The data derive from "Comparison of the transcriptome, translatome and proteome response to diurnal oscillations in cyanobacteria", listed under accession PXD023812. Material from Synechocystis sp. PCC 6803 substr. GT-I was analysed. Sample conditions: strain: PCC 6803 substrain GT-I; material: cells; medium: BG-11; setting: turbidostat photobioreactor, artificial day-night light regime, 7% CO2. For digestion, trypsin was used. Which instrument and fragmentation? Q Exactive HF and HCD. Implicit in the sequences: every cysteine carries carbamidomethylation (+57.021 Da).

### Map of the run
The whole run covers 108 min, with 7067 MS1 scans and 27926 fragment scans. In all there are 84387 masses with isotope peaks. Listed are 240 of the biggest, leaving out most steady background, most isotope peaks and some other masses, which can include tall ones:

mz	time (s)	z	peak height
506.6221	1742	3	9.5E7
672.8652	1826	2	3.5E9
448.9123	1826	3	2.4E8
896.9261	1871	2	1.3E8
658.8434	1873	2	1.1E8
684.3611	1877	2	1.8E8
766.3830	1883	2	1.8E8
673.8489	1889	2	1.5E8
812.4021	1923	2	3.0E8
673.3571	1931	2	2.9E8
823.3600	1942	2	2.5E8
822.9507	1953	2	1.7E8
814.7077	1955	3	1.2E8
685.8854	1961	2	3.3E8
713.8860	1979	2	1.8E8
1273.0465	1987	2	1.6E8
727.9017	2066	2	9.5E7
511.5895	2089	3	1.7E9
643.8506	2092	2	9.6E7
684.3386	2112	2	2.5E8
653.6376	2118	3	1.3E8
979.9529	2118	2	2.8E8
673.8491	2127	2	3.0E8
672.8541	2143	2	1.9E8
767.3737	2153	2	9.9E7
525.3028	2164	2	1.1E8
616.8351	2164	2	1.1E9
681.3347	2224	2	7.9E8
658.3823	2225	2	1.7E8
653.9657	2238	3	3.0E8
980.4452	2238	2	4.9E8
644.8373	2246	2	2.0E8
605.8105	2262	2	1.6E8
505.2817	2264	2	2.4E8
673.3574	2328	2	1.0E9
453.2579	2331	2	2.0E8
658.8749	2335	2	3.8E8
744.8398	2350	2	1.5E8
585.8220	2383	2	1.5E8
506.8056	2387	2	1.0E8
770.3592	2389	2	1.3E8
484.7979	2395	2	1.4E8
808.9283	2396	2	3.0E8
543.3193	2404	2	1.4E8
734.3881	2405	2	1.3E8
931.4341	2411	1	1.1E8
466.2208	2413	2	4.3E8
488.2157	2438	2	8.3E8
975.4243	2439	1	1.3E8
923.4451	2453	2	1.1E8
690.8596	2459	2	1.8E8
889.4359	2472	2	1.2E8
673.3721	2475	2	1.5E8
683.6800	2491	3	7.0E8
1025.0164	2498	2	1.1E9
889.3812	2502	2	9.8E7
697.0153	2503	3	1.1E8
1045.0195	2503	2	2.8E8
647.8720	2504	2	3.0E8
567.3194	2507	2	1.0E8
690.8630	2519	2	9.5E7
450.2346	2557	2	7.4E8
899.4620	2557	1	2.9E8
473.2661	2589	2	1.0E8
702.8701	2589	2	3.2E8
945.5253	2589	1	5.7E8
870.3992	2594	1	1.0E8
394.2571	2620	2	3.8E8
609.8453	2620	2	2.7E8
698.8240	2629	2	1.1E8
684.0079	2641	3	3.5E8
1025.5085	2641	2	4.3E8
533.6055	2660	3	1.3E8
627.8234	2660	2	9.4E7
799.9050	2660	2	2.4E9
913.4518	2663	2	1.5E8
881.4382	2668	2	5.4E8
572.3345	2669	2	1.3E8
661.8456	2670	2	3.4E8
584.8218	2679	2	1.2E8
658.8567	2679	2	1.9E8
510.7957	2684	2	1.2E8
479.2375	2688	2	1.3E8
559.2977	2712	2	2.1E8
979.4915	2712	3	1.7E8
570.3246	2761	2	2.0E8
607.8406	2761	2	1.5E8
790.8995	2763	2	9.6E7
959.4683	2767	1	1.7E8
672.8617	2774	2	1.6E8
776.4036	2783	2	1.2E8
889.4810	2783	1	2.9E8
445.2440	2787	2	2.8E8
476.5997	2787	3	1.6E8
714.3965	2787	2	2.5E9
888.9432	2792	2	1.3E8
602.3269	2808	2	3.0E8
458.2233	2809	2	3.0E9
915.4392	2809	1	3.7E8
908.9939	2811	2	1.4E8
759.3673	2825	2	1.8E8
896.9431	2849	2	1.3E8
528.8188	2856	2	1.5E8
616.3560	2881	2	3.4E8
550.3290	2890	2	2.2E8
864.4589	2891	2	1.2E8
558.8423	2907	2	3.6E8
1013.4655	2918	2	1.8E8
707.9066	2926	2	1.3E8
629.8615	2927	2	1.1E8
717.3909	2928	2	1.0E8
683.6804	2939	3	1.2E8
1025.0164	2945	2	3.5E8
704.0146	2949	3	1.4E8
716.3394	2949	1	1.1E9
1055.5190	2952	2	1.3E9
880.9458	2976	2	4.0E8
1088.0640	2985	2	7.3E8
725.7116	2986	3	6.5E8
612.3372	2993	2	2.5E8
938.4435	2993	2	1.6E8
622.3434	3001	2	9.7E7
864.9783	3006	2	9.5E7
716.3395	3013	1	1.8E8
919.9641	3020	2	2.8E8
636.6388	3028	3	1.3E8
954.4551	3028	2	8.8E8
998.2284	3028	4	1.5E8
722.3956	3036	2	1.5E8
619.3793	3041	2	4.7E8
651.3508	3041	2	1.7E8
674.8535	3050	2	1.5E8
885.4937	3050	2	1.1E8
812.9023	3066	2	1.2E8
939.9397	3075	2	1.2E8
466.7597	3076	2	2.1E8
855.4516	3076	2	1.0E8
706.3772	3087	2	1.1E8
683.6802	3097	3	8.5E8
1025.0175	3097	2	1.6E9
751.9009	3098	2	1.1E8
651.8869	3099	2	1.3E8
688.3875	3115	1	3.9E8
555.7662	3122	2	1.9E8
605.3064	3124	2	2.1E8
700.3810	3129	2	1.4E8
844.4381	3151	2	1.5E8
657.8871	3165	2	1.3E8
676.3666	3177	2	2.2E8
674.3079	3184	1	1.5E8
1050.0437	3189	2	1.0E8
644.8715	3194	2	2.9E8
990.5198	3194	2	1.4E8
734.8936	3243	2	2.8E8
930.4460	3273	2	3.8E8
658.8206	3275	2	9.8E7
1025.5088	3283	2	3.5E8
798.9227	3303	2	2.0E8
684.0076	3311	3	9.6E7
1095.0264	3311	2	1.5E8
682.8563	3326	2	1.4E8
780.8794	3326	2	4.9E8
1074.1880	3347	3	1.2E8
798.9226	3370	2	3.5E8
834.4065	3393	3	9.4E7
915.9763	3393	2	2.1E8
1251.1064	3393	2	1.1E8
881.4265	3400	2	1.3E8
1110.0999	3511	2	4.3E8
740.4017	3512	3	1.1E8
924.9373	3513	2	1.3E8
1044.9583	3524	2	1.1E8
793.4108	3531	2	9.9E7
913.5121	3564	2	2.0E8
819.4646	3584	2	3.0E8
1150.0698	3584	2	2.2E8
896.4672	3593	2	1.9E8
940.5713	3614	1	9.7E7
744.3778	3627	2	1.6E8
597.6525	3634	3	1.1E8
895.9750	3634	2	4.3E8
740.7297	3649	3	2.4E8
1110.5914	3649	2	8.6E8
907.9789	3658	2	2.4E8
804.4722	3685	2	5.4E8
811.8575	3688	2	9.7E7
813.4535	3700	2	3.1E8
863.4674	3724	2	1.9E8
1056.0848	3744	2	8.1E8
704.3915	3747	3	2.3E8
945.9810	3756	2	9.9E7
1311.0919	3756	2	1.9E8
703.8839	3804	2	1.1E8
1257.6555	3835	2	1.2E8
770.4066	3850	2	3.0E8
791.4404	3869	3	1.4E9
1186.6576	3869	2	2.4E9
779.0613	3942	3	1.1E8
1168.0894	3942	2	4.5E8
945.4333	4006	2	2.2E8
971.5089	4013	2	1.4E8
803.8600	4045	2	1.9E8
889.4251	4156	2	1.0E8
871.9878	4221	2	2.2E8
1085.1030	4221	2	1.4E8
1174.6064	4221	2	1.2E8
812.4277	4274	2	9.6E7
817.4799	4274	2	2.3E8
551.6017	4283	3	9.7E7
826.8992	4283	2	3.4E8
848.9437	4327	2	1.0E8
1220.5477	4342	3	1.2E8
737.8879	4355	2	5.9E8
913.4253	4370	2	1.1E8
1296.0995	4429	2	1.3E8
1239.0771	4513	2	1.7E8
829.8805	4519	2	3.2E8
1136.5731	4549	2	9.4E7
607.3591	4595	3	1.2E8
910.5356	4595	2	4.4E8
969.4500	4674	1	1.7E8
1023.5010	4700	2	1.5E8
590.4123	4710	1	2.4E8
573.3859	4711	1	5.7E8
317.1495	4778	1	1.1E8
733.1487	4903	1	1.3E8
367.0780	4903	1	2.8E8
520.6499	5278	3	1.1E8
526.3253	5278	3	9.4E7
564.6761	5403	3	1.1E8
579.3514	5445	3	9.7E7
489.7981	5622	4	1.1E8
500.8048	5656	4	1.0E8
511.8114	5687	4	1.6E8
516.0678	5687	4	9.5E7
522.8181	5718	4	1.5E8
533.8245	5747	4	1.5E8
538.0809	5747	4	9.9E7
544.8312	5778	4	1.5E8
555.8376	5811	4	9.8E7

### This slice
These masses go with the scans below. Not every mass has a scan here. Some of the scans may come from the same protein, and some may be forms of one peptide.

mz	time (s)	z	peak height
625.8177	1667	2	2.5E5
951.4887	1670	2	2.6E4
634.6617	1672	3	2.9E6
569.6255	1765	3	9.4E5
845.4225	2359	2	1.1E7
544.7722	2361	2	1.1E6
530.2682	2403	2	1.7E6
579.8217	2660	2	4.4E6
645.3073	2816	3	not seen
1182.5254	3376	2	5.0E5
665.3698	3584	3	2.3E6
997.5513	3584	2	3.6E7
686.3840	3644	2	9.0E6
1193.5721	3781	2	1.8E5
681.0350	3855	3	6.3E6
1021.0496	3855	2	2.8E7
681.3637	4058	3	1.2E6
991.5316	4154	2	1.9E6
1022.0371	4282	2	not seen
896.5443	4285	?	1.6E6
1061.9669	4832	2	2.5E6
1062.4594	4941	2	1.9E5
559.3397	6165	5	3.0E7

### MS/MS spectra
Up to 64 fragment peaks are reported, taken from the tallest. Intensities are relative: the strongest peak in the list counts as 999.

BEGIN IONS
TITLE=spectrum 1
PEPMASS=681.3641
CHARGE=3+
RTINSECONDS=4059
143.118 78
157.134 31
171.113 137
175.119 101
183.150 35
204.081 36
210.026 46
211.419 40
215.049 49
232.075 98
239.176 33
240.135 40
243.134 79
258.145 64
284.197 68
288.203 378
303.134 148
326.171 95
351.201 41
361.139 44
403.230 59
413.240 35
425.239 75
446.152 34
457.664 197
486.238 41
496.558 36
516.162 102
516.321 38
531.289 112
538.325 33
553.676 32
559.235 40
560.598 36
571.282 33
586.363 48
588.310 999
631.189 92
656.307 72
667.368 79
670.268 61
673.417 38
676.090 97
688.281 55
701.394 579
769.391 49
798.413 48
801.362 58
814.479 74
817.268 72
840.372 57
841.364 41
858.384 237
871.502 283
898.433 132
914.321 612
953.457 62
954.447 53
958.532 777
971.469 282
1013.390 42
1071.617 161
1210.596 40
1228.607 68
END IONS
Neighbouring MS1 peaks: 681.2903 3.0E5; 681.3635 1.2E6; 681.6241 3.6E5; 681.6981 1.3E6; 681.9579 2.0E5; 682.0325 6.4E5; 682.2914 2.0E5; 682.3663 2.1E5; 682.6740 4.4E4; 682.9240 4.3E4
Ions assigned:
y1 +R	175.119
y2 +L	288.203
y3 +D	403.230
y4 +Q	531.289
y5 +G	588.310
y6 +L	701.394
y6^2	351.201
y7 +L	814.479
y8 +G	871.502
y9 +S	958.532
y10 +L	1071.617
b2 +VA	171.113
b3 +I	284.197
b4 +E	413.240
b8	858.384
b9 +L	971.469
b12 +LSG	1228.607
y5-NH3	571.282
b8-H2O	840.372
b8-NH3	841.364
b9-H2O	953.457
b9-NH3	954.447
b12-H2O	1210.596
a2	143.118
int LSG-H2O	240.135
int IE	243.134
int LSG	258.145
int TN[Deamidated]DN	446.152
Candidate: VAIETN[Deamidated]DNLLSGLLGQDLR (confidence 70%); else VAIETNDN[Deamidated]LLSGLLGQDLR (confidence 25%)
The site of the modification is ambiguous.
Protein: Ferredoxin (slr0148, P74447)

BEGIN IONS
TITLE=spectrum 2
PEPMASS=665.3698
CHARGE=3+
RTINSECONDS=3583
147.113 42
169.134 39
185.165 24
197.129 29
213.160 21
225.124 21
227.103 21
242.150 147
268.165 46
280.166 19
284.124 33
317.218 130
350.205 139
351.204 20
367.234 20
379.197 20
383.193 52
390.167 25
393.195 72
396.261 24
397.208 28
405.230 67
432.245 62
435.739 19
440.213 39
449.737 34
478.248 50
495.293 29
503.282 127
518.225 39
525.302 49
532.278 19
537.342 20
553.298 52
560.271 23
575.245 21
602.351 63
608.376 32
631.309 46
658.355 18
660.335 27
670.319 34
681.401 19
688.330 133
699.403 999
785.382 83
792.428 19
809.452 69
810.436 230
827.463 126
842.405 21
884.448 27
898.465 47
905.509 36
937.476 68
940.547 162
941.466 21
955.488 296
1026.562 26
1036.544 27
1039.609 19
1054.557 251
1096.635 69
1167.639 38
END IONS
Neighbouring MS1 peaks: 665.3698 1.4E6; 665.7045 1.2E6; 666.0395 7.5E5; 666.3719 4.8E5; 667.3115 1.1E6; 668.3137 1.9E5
Ions assigned:
y1 +K	147.113
y3 +GI	317.218
y4 +D	432.245
y5 +A	503.282
y6 +V	602.351
y7 +P	699.403
y7^2	350.205
y8 +Q	827.463
y9 +L	940.547
y10 +V	1039.609
y11 +G	1096.635
b3 +IGP	268.165
b4 +E	397.208
b5 +Y	560.271
b6 +A	631.309
b7 +G	688.330
b8 +P	785.382
b9 +L	898.465
b10 +G	955.488
b11 +V	1054.557
b12 +L	1167.639
y8-H2O	809.452
y8-NH3	810.436
y8-H2O^2	405.230
b4-H2O	379.197
b7-H2O	670.319
b10-H2O	937.476
b11-H2O	1036.544
a5	532.278
a7	660.335
a11	1026.562
int PV-CO	169.134
int VL-CO	185.165
int PV	197.129
int VL	213.160
int PE	227.103
int LQ	242.150
int GPE	284.124
int PLGV	367.234
int PVAD	383.193
int PEY	390.167
int PVADG	440.213
int PEYAG	518.225
int PVADGI	553.298
int PLGVLQ	608.376
Candidate: IGPEYAGPLGVLQPVADGIK (confidence 99%)
Protein: NAD(P)H-quinone oxidoreductase subunit 1 (ndhA, P26522)

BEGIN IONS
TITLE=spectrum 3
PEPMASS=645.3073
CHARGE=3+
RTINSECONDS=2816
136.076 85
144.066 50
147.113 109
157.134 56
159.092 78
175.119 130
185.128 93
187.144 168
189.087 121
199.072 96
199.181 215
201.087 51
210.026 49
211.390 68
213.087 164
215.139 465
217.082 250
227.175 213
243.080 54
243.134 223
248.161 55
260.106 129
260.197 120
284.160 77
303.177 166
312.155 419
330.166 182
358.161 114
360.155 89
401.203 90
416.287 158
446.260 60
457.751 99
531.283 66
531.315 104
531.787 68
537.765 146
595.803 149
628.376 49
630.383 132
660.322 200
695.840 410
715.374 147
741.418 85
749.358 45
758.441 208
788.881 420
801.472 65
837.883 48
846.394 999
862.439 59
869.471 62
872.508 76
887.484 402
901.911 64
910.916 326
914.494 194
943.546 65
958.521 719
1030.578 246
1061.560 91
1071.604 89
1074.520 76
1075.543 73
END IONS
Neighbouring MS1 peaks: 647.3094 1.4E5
Ions assigned:
y1 +R	175.119
y6	749.358
y10^2	595.803
y11^2 +E	660.322
y12^2 +A	695.840
y13^2 +W	788.881
y14^2 +D	846.394
y15^2 +E	910.916
b2 +LE	243.134
b3 +D	358.161
y14-NH3^2	837.883
y15-H2O^2	901.911
a2	215.139
a3	330.166
imm W	159.092
Candidate: LEDWAEAVRDCTEAIR (confidence 99%)
Protein: Slr0151 protein (slr0151, P74450)

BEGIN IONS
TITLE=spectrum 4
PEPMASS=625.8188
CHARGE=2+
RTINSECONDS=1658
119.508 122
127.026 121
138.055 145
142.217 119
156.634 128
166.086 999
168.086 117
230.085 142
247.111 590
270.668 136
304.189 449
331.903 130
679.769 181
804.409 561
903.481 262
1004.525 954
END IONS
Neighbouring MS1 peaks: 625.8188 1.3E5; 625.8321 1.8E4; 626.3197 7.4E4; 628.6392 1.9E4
Ions assigned:
y7	804.409
y8 +V	903.481
y9 +T	1004.525
b2 +VM[Oxidation]	247.111
Candidate: VM[Oxidation]TVSQELAEK (confidence 90%)
Protein: Nucleoside diphosphate kinase (ndk, P74494)

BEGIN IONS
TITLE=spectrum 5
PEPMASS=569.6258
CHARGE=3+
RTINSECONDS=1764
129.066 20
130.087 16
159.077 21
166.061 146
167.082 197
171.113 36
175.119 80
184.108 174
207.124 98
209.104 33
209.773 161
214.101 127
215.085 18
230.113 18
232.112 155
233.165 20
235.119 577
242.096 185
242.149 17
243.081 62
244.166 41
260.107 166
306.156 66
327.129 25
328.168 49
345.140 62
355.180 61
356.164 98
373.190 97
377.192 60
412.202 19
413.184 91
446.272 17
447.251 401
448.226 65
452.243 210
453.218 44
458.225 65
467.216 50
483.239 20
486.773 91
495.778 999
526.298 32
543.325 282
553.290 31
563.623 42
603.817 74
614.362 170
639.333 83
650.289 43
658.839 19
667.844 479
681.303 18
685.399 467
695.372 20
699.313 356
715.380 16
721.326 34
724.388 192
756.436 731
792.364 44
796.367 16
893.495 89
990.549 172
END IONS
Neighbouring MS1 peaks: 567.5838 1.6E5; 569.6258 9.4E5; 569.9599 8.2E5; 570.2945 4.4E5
Ions assigned:
y1 +R	175.119
y4 +GTI	446.272
y5 +P	543.325
y6 +A	614.362
y7 +A	685.399
y8 +A	756.436
y9 +H	893.495
y9^2	447.251
y10 +P	990.549
y10^2	495.778
y11^2 +D	553.290
y12^2 +T	603.817
y13^2 +A	639.333
y14^2 +G	667.844
y15^2 +I	724.388
b2 +QM	260.107
b3 +I	373.190
y5-NH3	526.298
y10-H2O^2	486.773
y14-H2O^2	658.839
y15-H2O^2	715.380
b2-H2O	242.096
b2-NH3	243.081
b3-H2O	355.180
b3-NH3	356.164
b4-H2O	412.202
b4-NH3	413.184
b5-H2O	483.239
b7-H2O	699.313
b8-H2O	796.367
b9-H2O^2	467.216
a2	232.112
precursor-H2O^3	563.623
int GA	129.066
int GT	159.077
int IG	171.113
int PH-CO	207.124
int HA	209.104
int GAT	230.113
int PH	235.119
int IGA	242.149
int PHA	306.156
int GATD	345.140
int PHAA	377.192
Candidate: QMIGATDPHAAAPGTIR (confidence 99%)
Protein: Nucleoside diphosphate kinase (ndk, P74494)

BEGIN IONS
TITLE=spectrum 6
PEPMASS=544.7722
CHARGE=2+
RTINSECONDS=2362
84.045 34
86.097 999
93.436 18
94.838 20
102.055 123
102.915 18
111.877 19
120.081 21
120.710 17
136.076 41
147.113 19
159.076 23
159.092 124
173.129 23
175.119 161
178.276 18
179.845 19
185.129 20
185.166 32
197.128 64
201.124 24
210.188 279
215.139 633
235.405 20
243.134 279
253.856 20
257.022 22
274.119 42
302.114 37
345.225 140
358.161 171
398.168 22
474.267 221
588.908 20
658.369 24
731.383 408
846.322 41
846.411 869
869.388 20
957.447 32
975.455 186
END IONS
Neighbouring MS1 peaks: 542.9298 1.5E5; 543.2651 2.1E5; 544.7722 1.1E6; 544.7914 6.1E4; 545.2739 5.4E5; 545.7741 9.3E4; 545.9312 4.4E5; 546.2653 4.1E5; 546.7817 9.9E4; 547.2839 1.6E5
Compared with scan 3, this peptide measures about 845.37 Da lighter. The peaks in common include that scan's b2, b3 and y1.
Ions assigned:
y1 +R	175.119
y3 +AV	345.225
y4 +E	474.267
y6 +WA	731.383
y7 +D	846.411
y8 +E	975.455
b2 +LE	243.134
b3 +D	358.161
y8-H2O	957.447
a2	215.139
int DW-CO	274.119
int DW	302.114
imm E-H2O	84.045
imm L/I	86.097
imm E	102.055
imm W	159.092
Candidate: LEDWAEAVR (confidence 99%)
Protein: Slr0151 protein (slr0151, P74450)

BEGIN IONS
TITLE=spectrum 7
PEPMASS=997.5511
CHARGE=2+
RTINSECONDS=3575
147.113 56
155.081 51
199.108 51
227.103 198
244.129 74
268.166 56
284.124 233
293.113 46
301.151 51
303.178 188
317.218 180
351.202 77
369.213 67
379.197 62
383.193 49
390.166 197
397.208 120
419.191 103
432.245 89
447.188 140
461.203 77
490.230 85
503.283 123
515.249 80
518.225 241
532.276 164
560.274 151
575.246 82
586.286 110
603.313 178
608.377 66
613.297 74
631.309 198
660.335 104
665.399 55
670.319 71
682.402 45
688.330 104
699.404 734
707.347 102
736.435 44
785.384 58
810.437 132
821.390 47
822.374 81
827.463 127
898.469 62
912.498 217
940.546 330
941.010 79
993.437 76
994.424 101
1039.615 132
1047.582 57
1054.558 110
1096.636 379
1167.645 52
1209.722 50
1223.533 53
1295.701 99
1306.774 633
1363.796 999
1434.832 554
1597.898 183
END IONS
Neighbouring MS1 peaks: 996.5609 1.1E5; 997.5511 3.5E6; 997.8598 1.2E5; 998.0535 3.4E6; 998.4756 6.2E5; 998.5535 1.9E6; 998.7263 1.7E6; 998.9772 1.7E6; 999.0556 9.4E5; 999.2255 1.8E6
Same neutral mass as scan 2, in a different charge state and at about the same time. Shared peaks include scan 2's y3, y4, y5, y7, y8, y9, y10 and y11.
Ions assigned:
y1 +K	147.113
y3 +GI	317.218
y4 +D	432.245
y5 +A	503.283
y7 +PV	699.404
y8 +Q	827.463
y9 +L	940.546
y10 +V	1039.615
y11 +G	1096.636
y12 +L	1209.722
y13 +P	1306.774
y14 +G	1363.796
y14^2	682.402
y15 +A	1434.832
y16 +Y	1597.898
y18^2 +PE	912.498
y19^2 +G	941.010
b3 +IGP	268.166
b4 +E	397.208
b5 +Y	560.274
b6 +A	631.309
b7 +G	688.330
b8 +P	785.384
b9 +L	898.469
b11 +GV	1054.558
b12 +L	1167.645
b13 +Q	1295.701
y8-NH3	810.437
b4-H2O	379.197
b6-H2O	613.297
b7-H2O	670.319
a4	369.213
a5	532.276
a6	603.313
a7	660.335
int GP	155.081
int PE-CO	199.108
int PE	227.103
int GPE	284.124
int EY	293.113
int PVAD	383.193
int PEY	390.166
int GPEY	447.188
int PEYA	461.203
int PEYAG	518.225
int PLGVLQ	608.377
Candidate: IGPEYAGPLGVLQPVADGIK (confidence 99%)
Protein: NAD(P)H-quinone oxidoreductase subunit 1 (ndhA, P26522)

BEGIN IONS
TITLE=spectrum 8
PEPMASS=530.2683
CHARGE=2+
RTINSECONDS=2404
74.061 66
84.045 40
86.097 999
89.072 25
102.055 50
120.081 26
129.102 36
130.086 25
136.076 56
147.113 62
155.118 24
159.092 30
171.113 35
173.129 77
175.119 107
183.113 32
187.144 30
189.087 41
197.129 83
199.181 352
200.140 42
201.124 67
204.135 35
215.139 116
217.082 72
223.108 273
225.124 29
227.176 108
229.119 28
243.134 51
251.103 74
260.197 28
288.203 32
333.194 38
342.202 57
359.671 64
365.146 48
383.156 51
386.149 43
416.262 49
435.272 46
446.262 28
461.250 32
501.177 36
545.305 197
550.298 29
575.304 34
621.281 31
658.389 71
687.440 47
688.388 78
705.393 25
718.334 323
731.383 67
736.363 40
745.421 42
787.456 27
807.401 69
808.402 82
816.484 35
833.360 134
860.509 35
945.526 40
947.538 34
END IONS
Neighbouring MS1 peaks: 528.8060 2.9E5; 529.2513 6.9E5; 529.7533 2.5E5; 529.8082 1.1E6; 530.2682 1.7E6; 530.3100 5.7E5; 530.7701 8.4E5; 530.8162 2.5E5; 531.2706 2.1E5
Ions assigned:
y1 +K	147.113
y2 +W	333.194
y4 +GA	461.250
y5 +C	621.281
y6 +P	718.334
y6^2	359.671
y7 +D	833.360
b2 +LL	227.176
b3 +D	342.202
y1-H2O	129.102
y1-NH3	130.086
a2	199.181
int LD-CO	201.124
int LD	229.119
int PCGA	386.149
imm L/I	86.097
imm W	159.092
Candidate: LLDPCGAWK (confidence 99%)
Protein: Sll0236 protein (sll0236, P73902)
Another precursor seems to contribute: IGTVLELEGK, charge 2, m/z 529.81; its peaks: b2 171.113, y2 204.135, y4 446.262, y5 575.304, y6 688.388, y7 787.456, y9 945.526

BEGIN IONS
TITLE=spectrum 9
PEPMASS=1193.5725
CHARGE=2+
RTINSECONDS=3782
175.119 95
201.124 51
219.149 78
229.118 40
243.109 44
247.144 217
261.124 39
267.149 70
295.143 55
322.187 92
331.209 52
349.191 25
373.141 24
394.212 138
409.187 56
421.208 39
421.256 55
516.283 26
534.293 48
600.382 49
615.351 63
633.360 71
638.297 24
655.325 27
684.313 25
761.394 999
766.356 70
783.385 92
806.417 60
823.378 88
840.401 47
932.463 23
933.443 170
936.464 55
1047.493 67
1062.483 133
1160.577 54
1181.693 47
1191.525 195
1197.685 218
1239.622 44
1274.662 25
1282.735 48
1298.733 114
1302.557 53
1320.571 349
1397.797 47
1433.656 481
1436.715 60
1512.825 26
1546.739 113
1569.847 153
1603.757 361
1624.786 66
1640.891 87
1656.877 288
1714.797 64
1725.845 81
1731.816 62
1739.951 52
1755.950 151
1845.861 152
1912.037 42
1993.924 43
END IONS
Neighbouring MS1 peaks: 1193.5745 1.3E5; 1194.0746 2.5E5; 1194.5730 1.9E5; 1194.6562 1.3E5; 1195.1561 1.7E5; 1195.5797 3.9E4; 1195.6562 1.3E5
Ions assigned:
y1 +R	175.119
y2 +F	322.187
y3 +V	421.256
y6 +PNE	761.394
y8 +GD	933.443
y9 +E	1062.483
y10 +E	1191.525
y11 +E	1320.571
y12 +I	1433.656
y13 +I	1546.739
y14 +G	1603.757
y15 +Q	1731.816
y16 +N	1845.861
b2 +VF	247.144
b3 +F	394.212
b5 +FN	655.325
b6 +Q	783.385
b7 +G	840.401
y11-H2O	1302.557
y15-NH3	1714.797
b5-NH3	638.297
b6-NH3	766.356
b7-NH3	823.378
b8-NH3	936.464
a2	219.149
int EV-CO	201.124
int EV	229.118
int NQ	243.109
int FF-CO	267.149
int FF	295.143
int FFN	409.187
Candidate: VFFFNQGIIEEEGDPNEVFR (confidence 99%)
Protein: ABC transporter (slr1735, P73721)

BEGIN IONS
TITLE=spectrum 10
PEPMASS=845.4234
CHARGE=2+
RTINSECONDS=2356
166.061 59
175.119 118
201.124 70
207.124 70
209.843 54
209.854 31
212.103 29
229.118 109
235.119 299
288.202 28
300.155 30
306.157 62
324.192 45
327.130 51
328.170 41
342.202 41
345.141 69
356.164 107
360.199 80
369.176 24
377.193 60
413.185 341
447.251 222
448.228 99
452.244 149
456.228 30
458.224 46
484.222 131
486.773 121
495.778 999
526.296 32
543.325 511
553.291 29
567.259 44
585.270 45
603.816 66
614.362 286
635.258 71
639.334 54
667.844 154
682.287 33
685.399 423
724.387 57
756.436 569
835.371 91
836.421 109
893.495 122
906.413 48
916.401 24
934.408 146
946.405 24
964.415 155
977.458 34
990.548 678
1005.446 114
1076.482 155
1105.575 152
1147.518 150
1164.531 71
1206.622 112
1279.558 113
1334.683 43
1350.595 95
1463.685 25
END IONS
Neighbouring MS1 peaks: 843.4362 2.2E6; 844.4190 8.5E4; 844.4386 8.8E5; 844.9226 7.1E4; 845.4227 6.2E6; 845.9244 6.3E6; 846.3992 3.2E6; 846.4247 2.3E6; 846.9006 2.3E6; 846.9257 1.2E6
Relative to scan 5, this peptide measures about 17.02 Da lighter. Recurring here: scan 5's y9^2, y10, y10^2, y11^2, y12^2, y13^2, y14^2 and y15^2. Moved by the same mass: scan 5's b3 to 356.164.
Ions assigned:
y1 +R	175.119
y2 +I	288.202
y5 +PGT	543.325
y6 +A	614.362
y7 +A	685.399
y8 +A	756.436
y9 +H	893.495
y9^2	447.251
y10 +P	990.548
y10^2	495.778
y11 +D	1105.575
y11^2	553.291
y12 +T	1206.622
y12^2	603.816
y13^2 +A	639.334
y14 +G	1334.683
y14^2	667.844
y15^2 +I	724.387
b3 +[Gln->pyro-Glu]-QMI	356.164
b4 +G	413.185
b5 +A	484.222
b6 +T	585.270
b9 +DPH	934.408
b10 +A	1005.446
b11 +A	1076.482
b12 +A	1147.518
y5-NH3	526.296
y10-H2O^2	486.773
b6-H2O	567.259
b7-H2O	682.287
b9-H2O	916.401
a3	328.170
a5	456.228
a9	906.413
precursor-H2O^2	836.421
int PH-CO	207.124
int PH	235.119
int PHA	306.157
int GATD	345.141
int PHAA	377.193
int PHAAA	448.228
Candidate: [Gln->pyro-Glu]-QMIGATDPHAAAPGTIR (confidence 99%)
Protein: Nucleoside diphosphate kinase (ndk, P74494)

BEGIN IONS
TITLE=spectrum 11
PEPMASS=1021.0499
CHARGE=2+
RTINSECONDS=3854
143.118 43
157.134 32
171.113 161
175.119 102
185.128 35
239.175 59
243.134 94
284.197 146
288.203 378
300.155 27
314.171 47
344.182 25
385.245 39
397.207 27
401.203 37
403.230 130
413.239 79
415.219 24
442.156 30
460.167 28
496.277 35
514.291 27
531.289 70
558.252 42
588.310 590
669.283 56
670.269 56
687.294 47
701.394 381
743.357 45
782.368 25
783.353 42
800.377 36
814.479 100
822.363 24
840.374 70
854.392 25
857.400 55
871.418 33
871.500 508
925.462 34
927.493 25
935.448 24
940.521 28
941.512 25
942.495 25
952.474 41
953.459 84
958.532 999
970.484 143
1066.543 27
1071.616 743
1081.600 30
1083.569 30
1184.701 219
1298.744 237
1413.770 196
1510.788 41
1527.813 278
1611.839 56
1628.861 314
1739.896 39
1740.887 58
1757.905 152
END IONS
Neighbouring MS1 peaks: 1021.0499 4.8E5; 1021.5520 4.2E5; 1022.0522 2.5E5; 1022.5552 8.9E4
Ions assigned:
y1 +R	175.119
y2 +L	288.203
y3 +D	403.230
y4 +Q	531.289
y5 +G	588.310
y6 +L	701.394
y7 +L	814.479
y8 +G	871.500
y9 +S	958.532
y10 +L	1071.616
y11 +L	1184.701
y12 +N	1298.744
y13 +D	1413.770
y14 +N	1527.813
y15 +T	1628.861
y16 +E	1757.905
b2 +VA	171.113
b3 +I	284.197
b4 +E	413.239
b5 +T	514.291
b7 +ND	743.357
b8 +N	857.400
b9 +L	970.484
b10 +L	1083.569
y9-H2O	940.521
y9-NH3	941.512
y15-NH3	1611.839
y16-H2O	1739.896
y16-NH3	1740.887
b5-H2O	496.277
b8-NH3	840.374
b9-H2O	952.474
b9-NH3	953.459
b10-NH3	1066.543
a2	143.118
a4	385.245
a9	942.495
int AI-CO	157.134
int AI	185.128
int IE	243.134
int AIE	314.171
int IET	344.182
int AIET	415.219
int ETND	460.167
Candidate: VAIETNDNLLSGLLGQDLR (confidence 99%)
Protein: Ferredoxin (slr0148, P74447)

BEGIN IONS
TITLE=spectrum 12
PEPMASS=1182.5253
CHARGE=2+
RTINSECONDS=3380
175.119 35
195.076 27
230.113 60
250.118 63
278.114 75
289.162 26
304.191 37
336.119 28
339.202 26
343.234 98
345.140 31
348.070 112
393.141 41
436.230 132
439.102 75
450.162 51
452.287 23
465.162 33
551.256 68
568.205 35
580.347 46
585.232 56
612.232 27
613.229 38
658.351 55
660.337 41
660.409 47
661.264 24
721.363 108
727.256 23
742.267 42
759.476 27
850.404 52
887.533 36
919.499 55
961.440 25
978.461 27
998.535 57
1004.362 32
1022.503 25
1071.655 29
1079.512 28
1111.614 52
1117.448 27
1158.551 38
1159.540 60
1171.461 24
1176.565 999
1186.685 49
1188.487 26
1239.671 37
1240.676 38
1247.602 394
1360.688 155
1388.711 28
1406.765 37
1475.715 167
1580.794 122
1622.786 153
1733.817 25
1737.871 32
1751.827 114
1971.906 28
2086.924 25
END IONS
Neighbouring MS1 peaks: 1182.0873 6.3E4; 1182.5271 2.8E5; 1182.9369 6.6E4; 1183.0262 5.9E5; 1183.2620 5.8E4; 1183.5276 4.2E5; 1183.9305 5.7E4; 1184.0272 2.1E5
Ions assigned:
y1 +R	175.119
y2 +N	289.162
y3 +F	436.230
y4 +D	551.256
y6 +GL	721.363
y7 +E	850.404
y8 +Q	978.461
y9 +T	1079.512
y10 +P	1176.565
y11 +A	1247.602
y12 +L	1360.688
y13 +D	1475.715
y14 +F	1622.786
y15 +E	1751.827
y17 +GY	1971.906
y18 +D	2086.924
b2 +NY	278.114
b3 +D	393.141
b4 +G	450.162
b5 +Y	613.229
b6 +E	742.267
b8 +FD	1004.362
b9 +L	1117.448
b10 +A	1188.487
y8-NH3	961.440
y10-H2O	1158.551
y10-NH3	1159.540
y15-H2O	1733.817
b10-NH3	1171.461
a2	250.118
a5	585.232
int TQ	230.113
int YDG	336.119
int DGYE	465.162
Candidate: NYDGYEFDLAPTQEGLDFNR (confidence 99%)
Protein: Sll0236 protein (sll0236, P73902)

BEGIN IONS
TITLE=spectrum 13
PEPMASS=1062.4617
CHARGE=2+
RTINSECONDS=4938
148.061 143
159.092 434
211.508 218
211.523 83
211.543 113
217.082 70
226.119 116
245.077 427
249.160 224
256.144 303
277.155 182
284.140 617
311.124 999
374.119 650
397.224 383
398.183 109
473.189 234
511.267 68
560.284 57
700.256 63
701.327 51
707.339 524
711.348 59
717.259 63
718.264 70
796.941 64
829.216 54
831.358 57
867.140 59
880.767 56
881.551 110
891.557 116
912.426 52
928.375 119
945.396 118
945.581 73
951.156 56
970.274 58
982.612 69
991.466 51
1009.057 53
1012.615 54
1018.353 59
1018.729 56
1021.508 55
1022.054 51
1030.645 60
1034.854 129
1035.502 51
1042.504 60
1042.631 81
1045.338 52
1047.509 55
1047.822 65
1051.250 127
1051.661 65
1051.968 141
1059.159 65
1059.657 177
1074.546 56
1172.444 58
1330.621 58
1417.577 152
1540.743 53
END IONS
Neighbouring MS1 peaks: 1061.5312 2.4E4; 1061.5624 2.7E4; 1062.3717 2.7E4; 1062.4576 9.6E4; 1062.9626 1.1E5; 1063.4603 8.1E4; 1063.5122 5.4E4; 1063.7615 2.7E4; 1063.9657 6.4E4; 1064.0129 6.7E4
Ions assigned:
y1 +E	148.061
y2 +Y	311.124
y5 +PWL	707.339
b2 +DE	245.077
b3 +E	374.119
b4 +V	473.189
b6 +N[Deamidated]E	717.259
b12	1417.577
b10-H2O	1172.444
a2	217.082
int LY-CO	249.160
int PW-CO	256.144
int LY	277.155
int PW	284.140
int PWL	397.224
int NPW	398.183
int LNPW	511.267
int PWLY	560.284
imm W	159.092
Candidate: DEEVN[Deamidated]EWDATLNPWLYE (confidence 95%)
Protein: Nucleoside diphosphate kinase (ndk, P74494)

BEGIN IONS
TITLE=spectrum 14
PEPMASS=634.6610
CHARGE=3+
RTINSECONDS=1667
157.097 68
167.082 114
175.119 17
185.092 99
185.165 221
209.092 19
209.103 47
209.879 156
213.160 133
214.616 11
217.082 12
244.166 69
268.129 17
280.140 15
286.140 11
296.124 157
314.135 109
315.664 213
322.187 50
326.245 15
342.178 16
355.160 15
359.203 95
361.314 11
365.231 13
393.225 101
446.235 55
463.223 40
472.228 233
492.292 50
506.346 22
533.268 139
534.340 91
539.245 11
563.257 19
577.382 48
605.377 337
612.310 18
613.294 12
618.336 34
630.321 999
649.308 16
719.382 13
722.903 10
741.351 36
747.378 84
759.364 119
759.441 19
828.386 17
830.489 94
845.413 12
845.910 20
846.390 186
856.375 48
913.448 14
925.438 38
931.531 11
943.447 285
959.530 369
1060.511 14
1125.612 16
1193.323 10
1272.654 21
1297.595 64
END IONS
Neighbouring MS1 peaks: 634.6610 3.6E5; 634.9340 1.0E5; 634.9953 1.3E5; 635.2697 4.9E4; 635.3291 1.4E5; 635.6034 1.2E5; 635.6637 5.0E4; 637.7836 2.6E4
Ions assigned:
y1 +R	175.119
y3 +PS	359.203
y4 +S	446.235
y5 +S	533.268
y6 +P	630.321
y6^2	315.664
y7 +E	759.364
y8 +S	846.390
y9 +P	943.447
y9^2	472.228
y13	1297.595
y13^2	649.308
y17^2	845.413
b2 +IV	213.160
b3 +L	326.245
b5 +AH	534.340
b6 +A	605.377
b9 +PGA	830.489
b10 +E	959.530
b13 +PSE	1272.654
y3-NH3	342.178
y4-H2O^2	214.616
y6-H2O	612.310
y6-NH3	613.294
y7-H2O	741.351
y8-H2O	828.386
y9-H2O	925.438
y9-H2O^2	463.223
y11-H2O^2	563.257
b12-H2O	1125.612
a2	185.165
a5	506.346
a6	577.382
a10	931.531
int PS-CO	157.097
int PS-H2O	167.082
int PS	185.092
int AH	209.103
int SE	217.082
int AHA	280.140
int EPS-H2O	296.124
int EPS	314.135
int LAH	322.187
int PGAE	355.160
int LAHA	393.225
int PGAEPS	539.245
y17^2 M+1	845.910
Candidate: IVLAHAPGAEPSEPSSPSR (confidence 99%)
Protein: NarL subfamily (sll0921, P74298)

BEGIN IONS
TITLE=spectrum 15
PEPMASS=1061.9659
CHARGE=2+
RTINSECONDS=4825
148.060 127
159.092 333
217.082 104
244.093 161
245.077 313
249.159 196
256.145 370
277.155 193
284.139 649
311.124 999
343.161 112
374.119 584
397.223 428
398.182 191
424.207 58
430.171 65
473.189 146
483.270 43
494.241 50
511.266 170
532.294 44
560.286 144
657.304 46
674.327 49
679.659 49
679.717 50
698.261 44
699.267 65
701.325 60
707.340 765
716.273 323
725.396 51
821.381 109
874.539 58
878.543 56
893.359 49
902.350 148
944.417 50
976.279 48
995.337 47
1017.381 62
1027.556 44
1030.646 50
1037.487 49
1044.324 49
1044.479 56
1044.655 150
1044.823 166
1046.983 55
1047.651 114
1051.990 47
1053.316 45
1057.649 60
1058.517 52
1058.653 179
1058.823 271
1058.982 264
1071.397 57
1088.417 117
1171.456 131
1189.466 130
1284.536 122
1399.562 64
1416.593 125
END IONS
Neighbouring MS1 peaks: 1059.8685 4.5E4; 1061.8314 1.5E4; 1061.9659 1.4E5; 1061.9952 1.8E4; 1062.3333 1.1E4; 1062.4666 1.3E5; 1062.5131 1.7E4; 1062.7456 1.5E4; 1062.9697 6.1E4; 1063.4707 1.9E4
Against scan 13, this peptide measures about 0.99 Da lighter. Recurring here: that scan's b2, b3, b4, y1, y2 and y5. Shifted by that mass: scan 13's b6 to 716.273, b12 to 1416.593.
Ions assigned:
y1 +E	148.060
y2 +Y	311.124
y3 +L	424.207
y5 +PW	707.340
y6 +N	821.381
b2 +DE	245.077
b3 +E	374.119
b4 +V	473.189
b6 +NE	716.273
b7 +W	902.350
b8 +D	1017.381
b9 +A	1088.417
b10 +T	1189.466
b12 +LN	1416.593
b6-H2O	698.261
b9-NH3	1071.397
b10-H2O	1171.456
b11-H2O	1284.536
b12-NH3	1399.562
a2	217.082
int NE	244.093
int LY-CO	249.159
int PW-CO	256.145
int LY	277.155
int PW	284.139
int EVN	343.161
int PWL	397.223
int NPW	398.182
int NEW	430.171
int LNPW	511.266
int PWLY	560.286
imm W	159.092
Candidate: DEEVNEWDATLNPWLYE (confidence 99%)
Protein: Nucleoside diphosphate kinase (ndk, P74494)

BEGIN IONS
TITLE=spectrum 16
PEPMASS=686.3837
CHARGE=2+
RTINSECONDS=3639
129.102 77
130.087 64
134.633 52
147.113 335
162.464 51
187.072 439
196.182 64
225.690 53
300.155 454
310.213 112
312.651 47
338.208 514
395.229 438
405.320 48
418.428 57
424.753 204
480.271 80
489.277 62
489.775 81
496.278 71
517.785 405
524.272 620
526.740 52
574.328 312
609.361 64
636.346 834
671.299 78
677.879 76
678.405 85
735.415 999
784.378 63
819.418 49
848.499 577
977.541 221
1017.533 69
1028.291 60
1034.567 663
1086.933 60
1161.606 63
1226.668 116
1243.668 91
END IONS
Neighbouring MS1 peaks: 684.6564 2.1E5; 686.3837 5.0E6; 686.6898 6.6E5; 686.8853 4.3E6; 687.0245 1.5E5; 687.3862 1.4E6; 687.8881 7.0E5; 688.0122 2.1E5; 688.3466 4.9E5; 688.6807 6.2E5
Ions assigned:
y1 +K	147.113
y5	636.346
y6 +V	735.415
y7 +I	848.499
y7^2	424.753
y8 +E	977.541
y8^2	489.277
y9 +G	1034.567
y9^2	517.785
y10^2 +I	574.328
b3 +[Gln->pyro-Glu]-QLI	338.208
b4 +G	395.229
b5 +E	524.272
y1-H2O	129.102
y1-NH3	130.087
y8-H2O^2	480.271
y9-NH3	1017.533
a3	310.213
a5	496.278
precursor-NH3^2	677.879
int GE	187.072
int IGE	300.155
Candidate: [Gln->pyro-Glu]-QLIGEIVGRFEK (confidence 99%)
Protein: Nucleoside diphosphate kinase (ndk, P74494)

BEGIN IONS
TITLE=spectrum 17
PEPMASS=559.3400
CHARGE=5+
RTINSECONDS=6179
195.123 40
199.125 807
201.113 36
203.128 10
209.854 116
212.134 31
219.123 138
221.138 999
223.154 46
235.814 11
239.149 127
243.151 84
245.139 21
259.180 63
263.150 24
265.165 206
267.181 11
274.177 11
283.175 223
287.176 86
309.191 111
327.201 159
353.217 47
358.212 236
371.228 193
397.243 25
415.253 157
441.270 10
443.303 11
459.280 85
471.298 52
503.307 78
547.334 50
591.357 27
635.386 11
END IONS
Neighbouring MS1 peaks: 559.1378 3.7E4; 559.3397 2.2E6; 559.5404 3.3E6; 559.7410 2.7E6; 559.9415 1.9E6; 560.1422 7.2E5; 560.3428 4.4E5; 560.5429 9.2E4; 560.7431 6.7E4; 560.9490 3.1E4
Ions assigned: nothing assigned
Candidate: no peptide assigned

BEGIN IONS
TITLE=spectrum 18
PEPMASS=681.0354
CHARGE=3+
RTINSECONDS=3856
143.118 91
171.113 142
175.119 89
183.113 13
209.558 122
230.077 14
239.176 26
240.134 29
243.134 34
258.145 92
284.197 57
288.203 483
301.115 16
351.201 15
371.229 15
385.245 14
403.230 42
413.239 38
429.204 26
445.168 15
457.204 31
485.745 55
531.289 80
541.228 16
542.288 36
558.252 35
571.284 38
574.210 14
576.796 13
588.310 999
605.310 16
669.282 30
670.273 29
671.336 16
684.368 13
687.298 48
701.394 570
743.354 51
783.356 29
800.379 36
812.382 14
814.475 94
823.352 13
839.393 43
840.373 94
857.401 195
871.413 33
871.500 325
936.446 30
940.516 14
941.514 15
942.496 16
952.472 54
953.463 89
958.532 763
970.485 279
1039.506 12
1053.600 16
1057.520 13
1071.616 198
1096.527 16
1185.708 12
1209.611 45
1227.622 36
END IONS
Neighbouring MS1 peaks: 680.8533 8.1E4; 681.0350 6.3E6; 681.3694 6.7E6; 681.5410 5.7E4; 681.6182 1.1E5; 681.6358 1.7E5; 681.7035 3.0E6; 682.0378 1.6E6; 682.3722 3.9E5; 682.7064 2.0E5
The same neutral mass as scan 11, in a different charge state and at about the same time. Recurring here: that scan's y3, y4, y5, y6, y7, y8, y9 and y10.
Ions assigned:
y1 +R	175.119
y2 +L	288.203
y3 +D	403.230
y4 +Q	531.289
y5 +G	588.310
y6 +L	701.394
y6^2	351.201
y7 +L	814.475
y8 +G	871.500
y9 +S	958.532
y10 +L	1071.616
b2 +VA	171.113
b3 +I	284.197
b4 +E	413.239
b7 +TND	743.354
b8 +N	857.401
b9 +L	970.485
b12 +LSG	1227.622
y5-NH3	571.284
y6-NH3	684.368
y9-H2O	940.516
y9-NH3	941.514
y10-H2O	1053.600
b8-H2O	839.393
b8-NH3	840.373
b9-H2O	952.472
b9-NH3	953.463
b12-H2O	1209.611
a2	143.118
a4	385.245
a9	942.496
int ND	230.077
int LSG-H2O	240.134
int IE	243.134
int LSG	258.145
int GQD	301.115
int LLSG	371.229
int TNDN	445.168
int NDNL	457.204
Candidate: VAIETNDNLLSGLLGQDLR (confidence 99%)
Protein: Ferredoxin (slr0148, P74447)

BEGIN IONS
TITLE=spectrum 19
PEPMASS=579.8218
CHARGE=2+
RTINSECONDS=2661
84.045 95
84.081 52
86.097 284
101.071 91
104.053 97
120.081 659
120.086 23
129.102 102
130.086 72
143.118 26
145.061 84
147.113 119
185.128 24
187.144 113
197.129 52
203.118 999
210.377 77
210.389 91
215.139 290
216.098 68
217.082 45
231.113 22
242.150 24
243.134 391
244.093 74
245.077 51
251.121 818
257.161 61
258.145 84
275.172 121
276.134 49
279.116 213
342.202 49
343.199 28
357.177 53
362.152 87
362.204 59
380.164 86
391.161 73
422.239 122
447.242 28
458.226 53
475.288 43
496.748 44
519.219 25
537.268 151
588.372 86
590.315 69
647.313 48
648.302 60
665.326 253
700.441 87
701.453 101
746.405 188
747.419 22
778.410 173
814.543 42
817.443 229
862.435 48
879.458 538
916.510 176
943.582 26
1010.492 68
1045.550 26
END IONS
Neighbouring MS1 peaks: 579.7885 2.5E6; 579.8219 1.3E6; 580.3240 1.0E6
Ions assigned:
y1 +K	147.113
y3 +GA	275.172
y4 +S	362.204
y5 +L	475.288
y6 +D	590.315
y8 +GV	746.405
y9 +A	817.443
y10 +V	916.510
y11 +E	1045.550
b2 +LE	243.134
b3 +V	342.202
y1-H2O	129.102
y1-NH3	130.086
y3-H2O	257.161
y3-NH3	258.145
a2	215.139
int SGA	216.098
int EVAG	357.177
imm E-H2O	84.045
imm K-NH3	84.081
imm L/I	86.097
Candidate: LEVAGVDLSGAK (confidence 99%)
Protein: ABC transporter (slr1735, P73721)
Another precursor seems to contribute: FMTIQDFQK, charge 2, m/z 579.29; its peaks: b2 279.116, b3 380.164, y3 422.239, y4 537.268, y5 665.326, y6 778.410, y7 879.458, y8 1010.492

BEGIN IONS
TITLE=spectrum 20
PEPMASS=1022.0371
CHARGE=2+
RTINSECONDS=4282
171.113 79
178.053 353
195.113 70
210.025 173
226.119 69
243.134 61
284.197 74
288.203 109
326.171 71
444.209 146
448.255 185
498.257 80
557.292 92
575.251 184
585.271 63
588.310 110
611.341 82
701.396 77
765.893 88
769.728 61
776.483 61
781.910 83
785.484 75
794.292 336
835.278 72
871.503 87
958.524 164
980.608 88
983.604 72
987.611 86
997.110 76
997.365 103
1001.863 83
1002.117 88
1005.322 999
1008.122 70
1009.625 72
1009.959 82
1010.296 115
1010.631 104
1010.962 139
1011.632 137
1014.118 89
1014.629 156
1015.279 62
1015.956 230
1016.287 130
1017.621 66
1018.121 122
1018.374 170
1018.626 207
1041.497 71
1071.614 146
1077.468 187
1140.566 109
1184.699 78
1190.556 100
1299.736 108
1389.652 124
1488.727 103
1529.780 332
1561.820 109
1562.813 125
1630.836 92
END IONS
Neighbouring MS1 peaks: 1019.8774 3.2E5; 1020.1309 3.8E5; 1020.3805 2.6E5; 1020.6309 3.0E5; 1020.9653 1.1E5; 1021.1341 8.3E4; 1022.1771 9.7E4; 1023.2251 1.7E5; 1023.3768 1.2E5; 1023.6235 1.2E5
Relative to scan 11, this peptide measures about 1.97 Da heavier. Shared peaks include that scan's b3, y2, y5, y6, y8, y9, y10 and y11. Shifted by that mass: that scan's y14 to 1529.780, y15 to 1630.836.
Ions assigned:
y2 +LR	288.203
y5 +GQD	588.310
y6 +L	701.396
y8 +GL	871.503
y9 +S	958.524
y10 +L	1071.614
y11 +L	1184.699
y12 +N[Deamidated]	1299.736
y14 +N[Deamidated]D	1529.780
y15 +T	1630.836
b2 +VA	171.113
b3 +I	284.197
Candidate: VAIETN[Deamidated]DN[Deamidated]LLSGLLGQDLR (confidence 98%)
Protein: Ferredoxin (slr0148, P74447)

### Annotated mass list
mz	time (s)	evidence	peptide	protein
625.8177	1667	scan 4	VM[Oxidation]TVSQELAEK	ndk
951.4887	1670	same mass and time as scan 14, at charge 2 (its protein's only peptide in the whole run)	IVLAHAPGAEPSEPSSPSR	NarL subfamily (P74298) (rests on one peptide)
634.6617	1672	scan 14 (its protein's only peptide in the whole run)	IVLAHAPGAEPSEPSSPSR	NarL subfamily (P74298) (rests on one peptide)
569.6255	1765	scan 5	QMIGATDPHAAAPGTIR	ndk
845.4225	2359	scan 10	[Gln->pyro-Glu]-QMIGATDPHAAAPGTIR	ndk
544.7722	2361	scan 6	LEDWAEAVR	Slr0151 protein (P74450)
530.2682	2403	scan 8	LLDPCGAWK	Sll0236 protein (P73902)
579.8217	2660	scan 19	LEVAGVDLSGAK	ABC transporter (P73721)
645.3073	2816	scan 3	LEDWAEAVRDCTEAIR	Slr0151 protein (P74450)
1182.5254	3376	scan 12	NYDGYEFDLAPTQEGLDFNR	Sll0236 protein (P73902)
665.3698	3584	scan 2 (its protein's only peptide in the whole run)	IGPEYAGPLGVLQPVADGIK	ndhA (rests on one peptide)
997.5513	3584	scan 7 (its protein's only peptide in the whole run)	IGPEYAGPLGVLQPVADGIK	ndhA (rests on one peptide)
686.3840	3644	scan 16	[Gln->pyro-Glu]-QLIGEIVGRFEK	ndk
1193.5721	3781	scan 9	VFFFNQGIIEEEGDPNEVFR	ABC transporter (P73721)
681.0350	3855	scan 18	VAIETNDNLLSGLLGQDLR	Ferredoxin (P74447)
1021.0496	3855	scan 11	VAIETNDNLLSGLLGQDLR	Ferredoxin (P74447)
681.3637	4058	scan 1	VAIETN[Deamidated]DNLLSGLLGQDLR (site uncertain)	Ferredoxin (P74447)
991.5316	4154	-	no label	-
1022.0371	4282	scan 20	VAIETN[Deamidated]DN[Deamidated]LLSGLLGQDLR	Ferredoxin (P74447)
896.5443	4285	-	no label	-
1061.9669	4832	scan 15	DEEVNEWDATLNPWLYE	ndk
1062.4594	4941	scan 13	DEEVN[Deamidated]EWDATLNPWLYE	ndk
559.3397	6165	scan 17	no label	-

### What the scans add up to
- Scans 3 and 6: 2 peptides of Slr0151 protein (slr0151, P74450). These scans cover residues 198-213 of its 320 residues.
- Scans 4, 5, 10, 13, 15 and 16: 4 peptides of Nucleoside diphosphate kinase (ndk, P74494). These scans cover residues 16-27, 37-47, 86-102 and 133-149 of its 149 residues.
- Scans 8 and 12: 2 peptides of Sll0236 protein (sll0236, P73902). These scans cover residues 161-169 and 201-220 of its 558 residues.
- Scans 9 and 19: 2 peptides of ABC transporter (slr1735, P73721). These scans cover residues 65-76 and 216-235 of its 252 residues.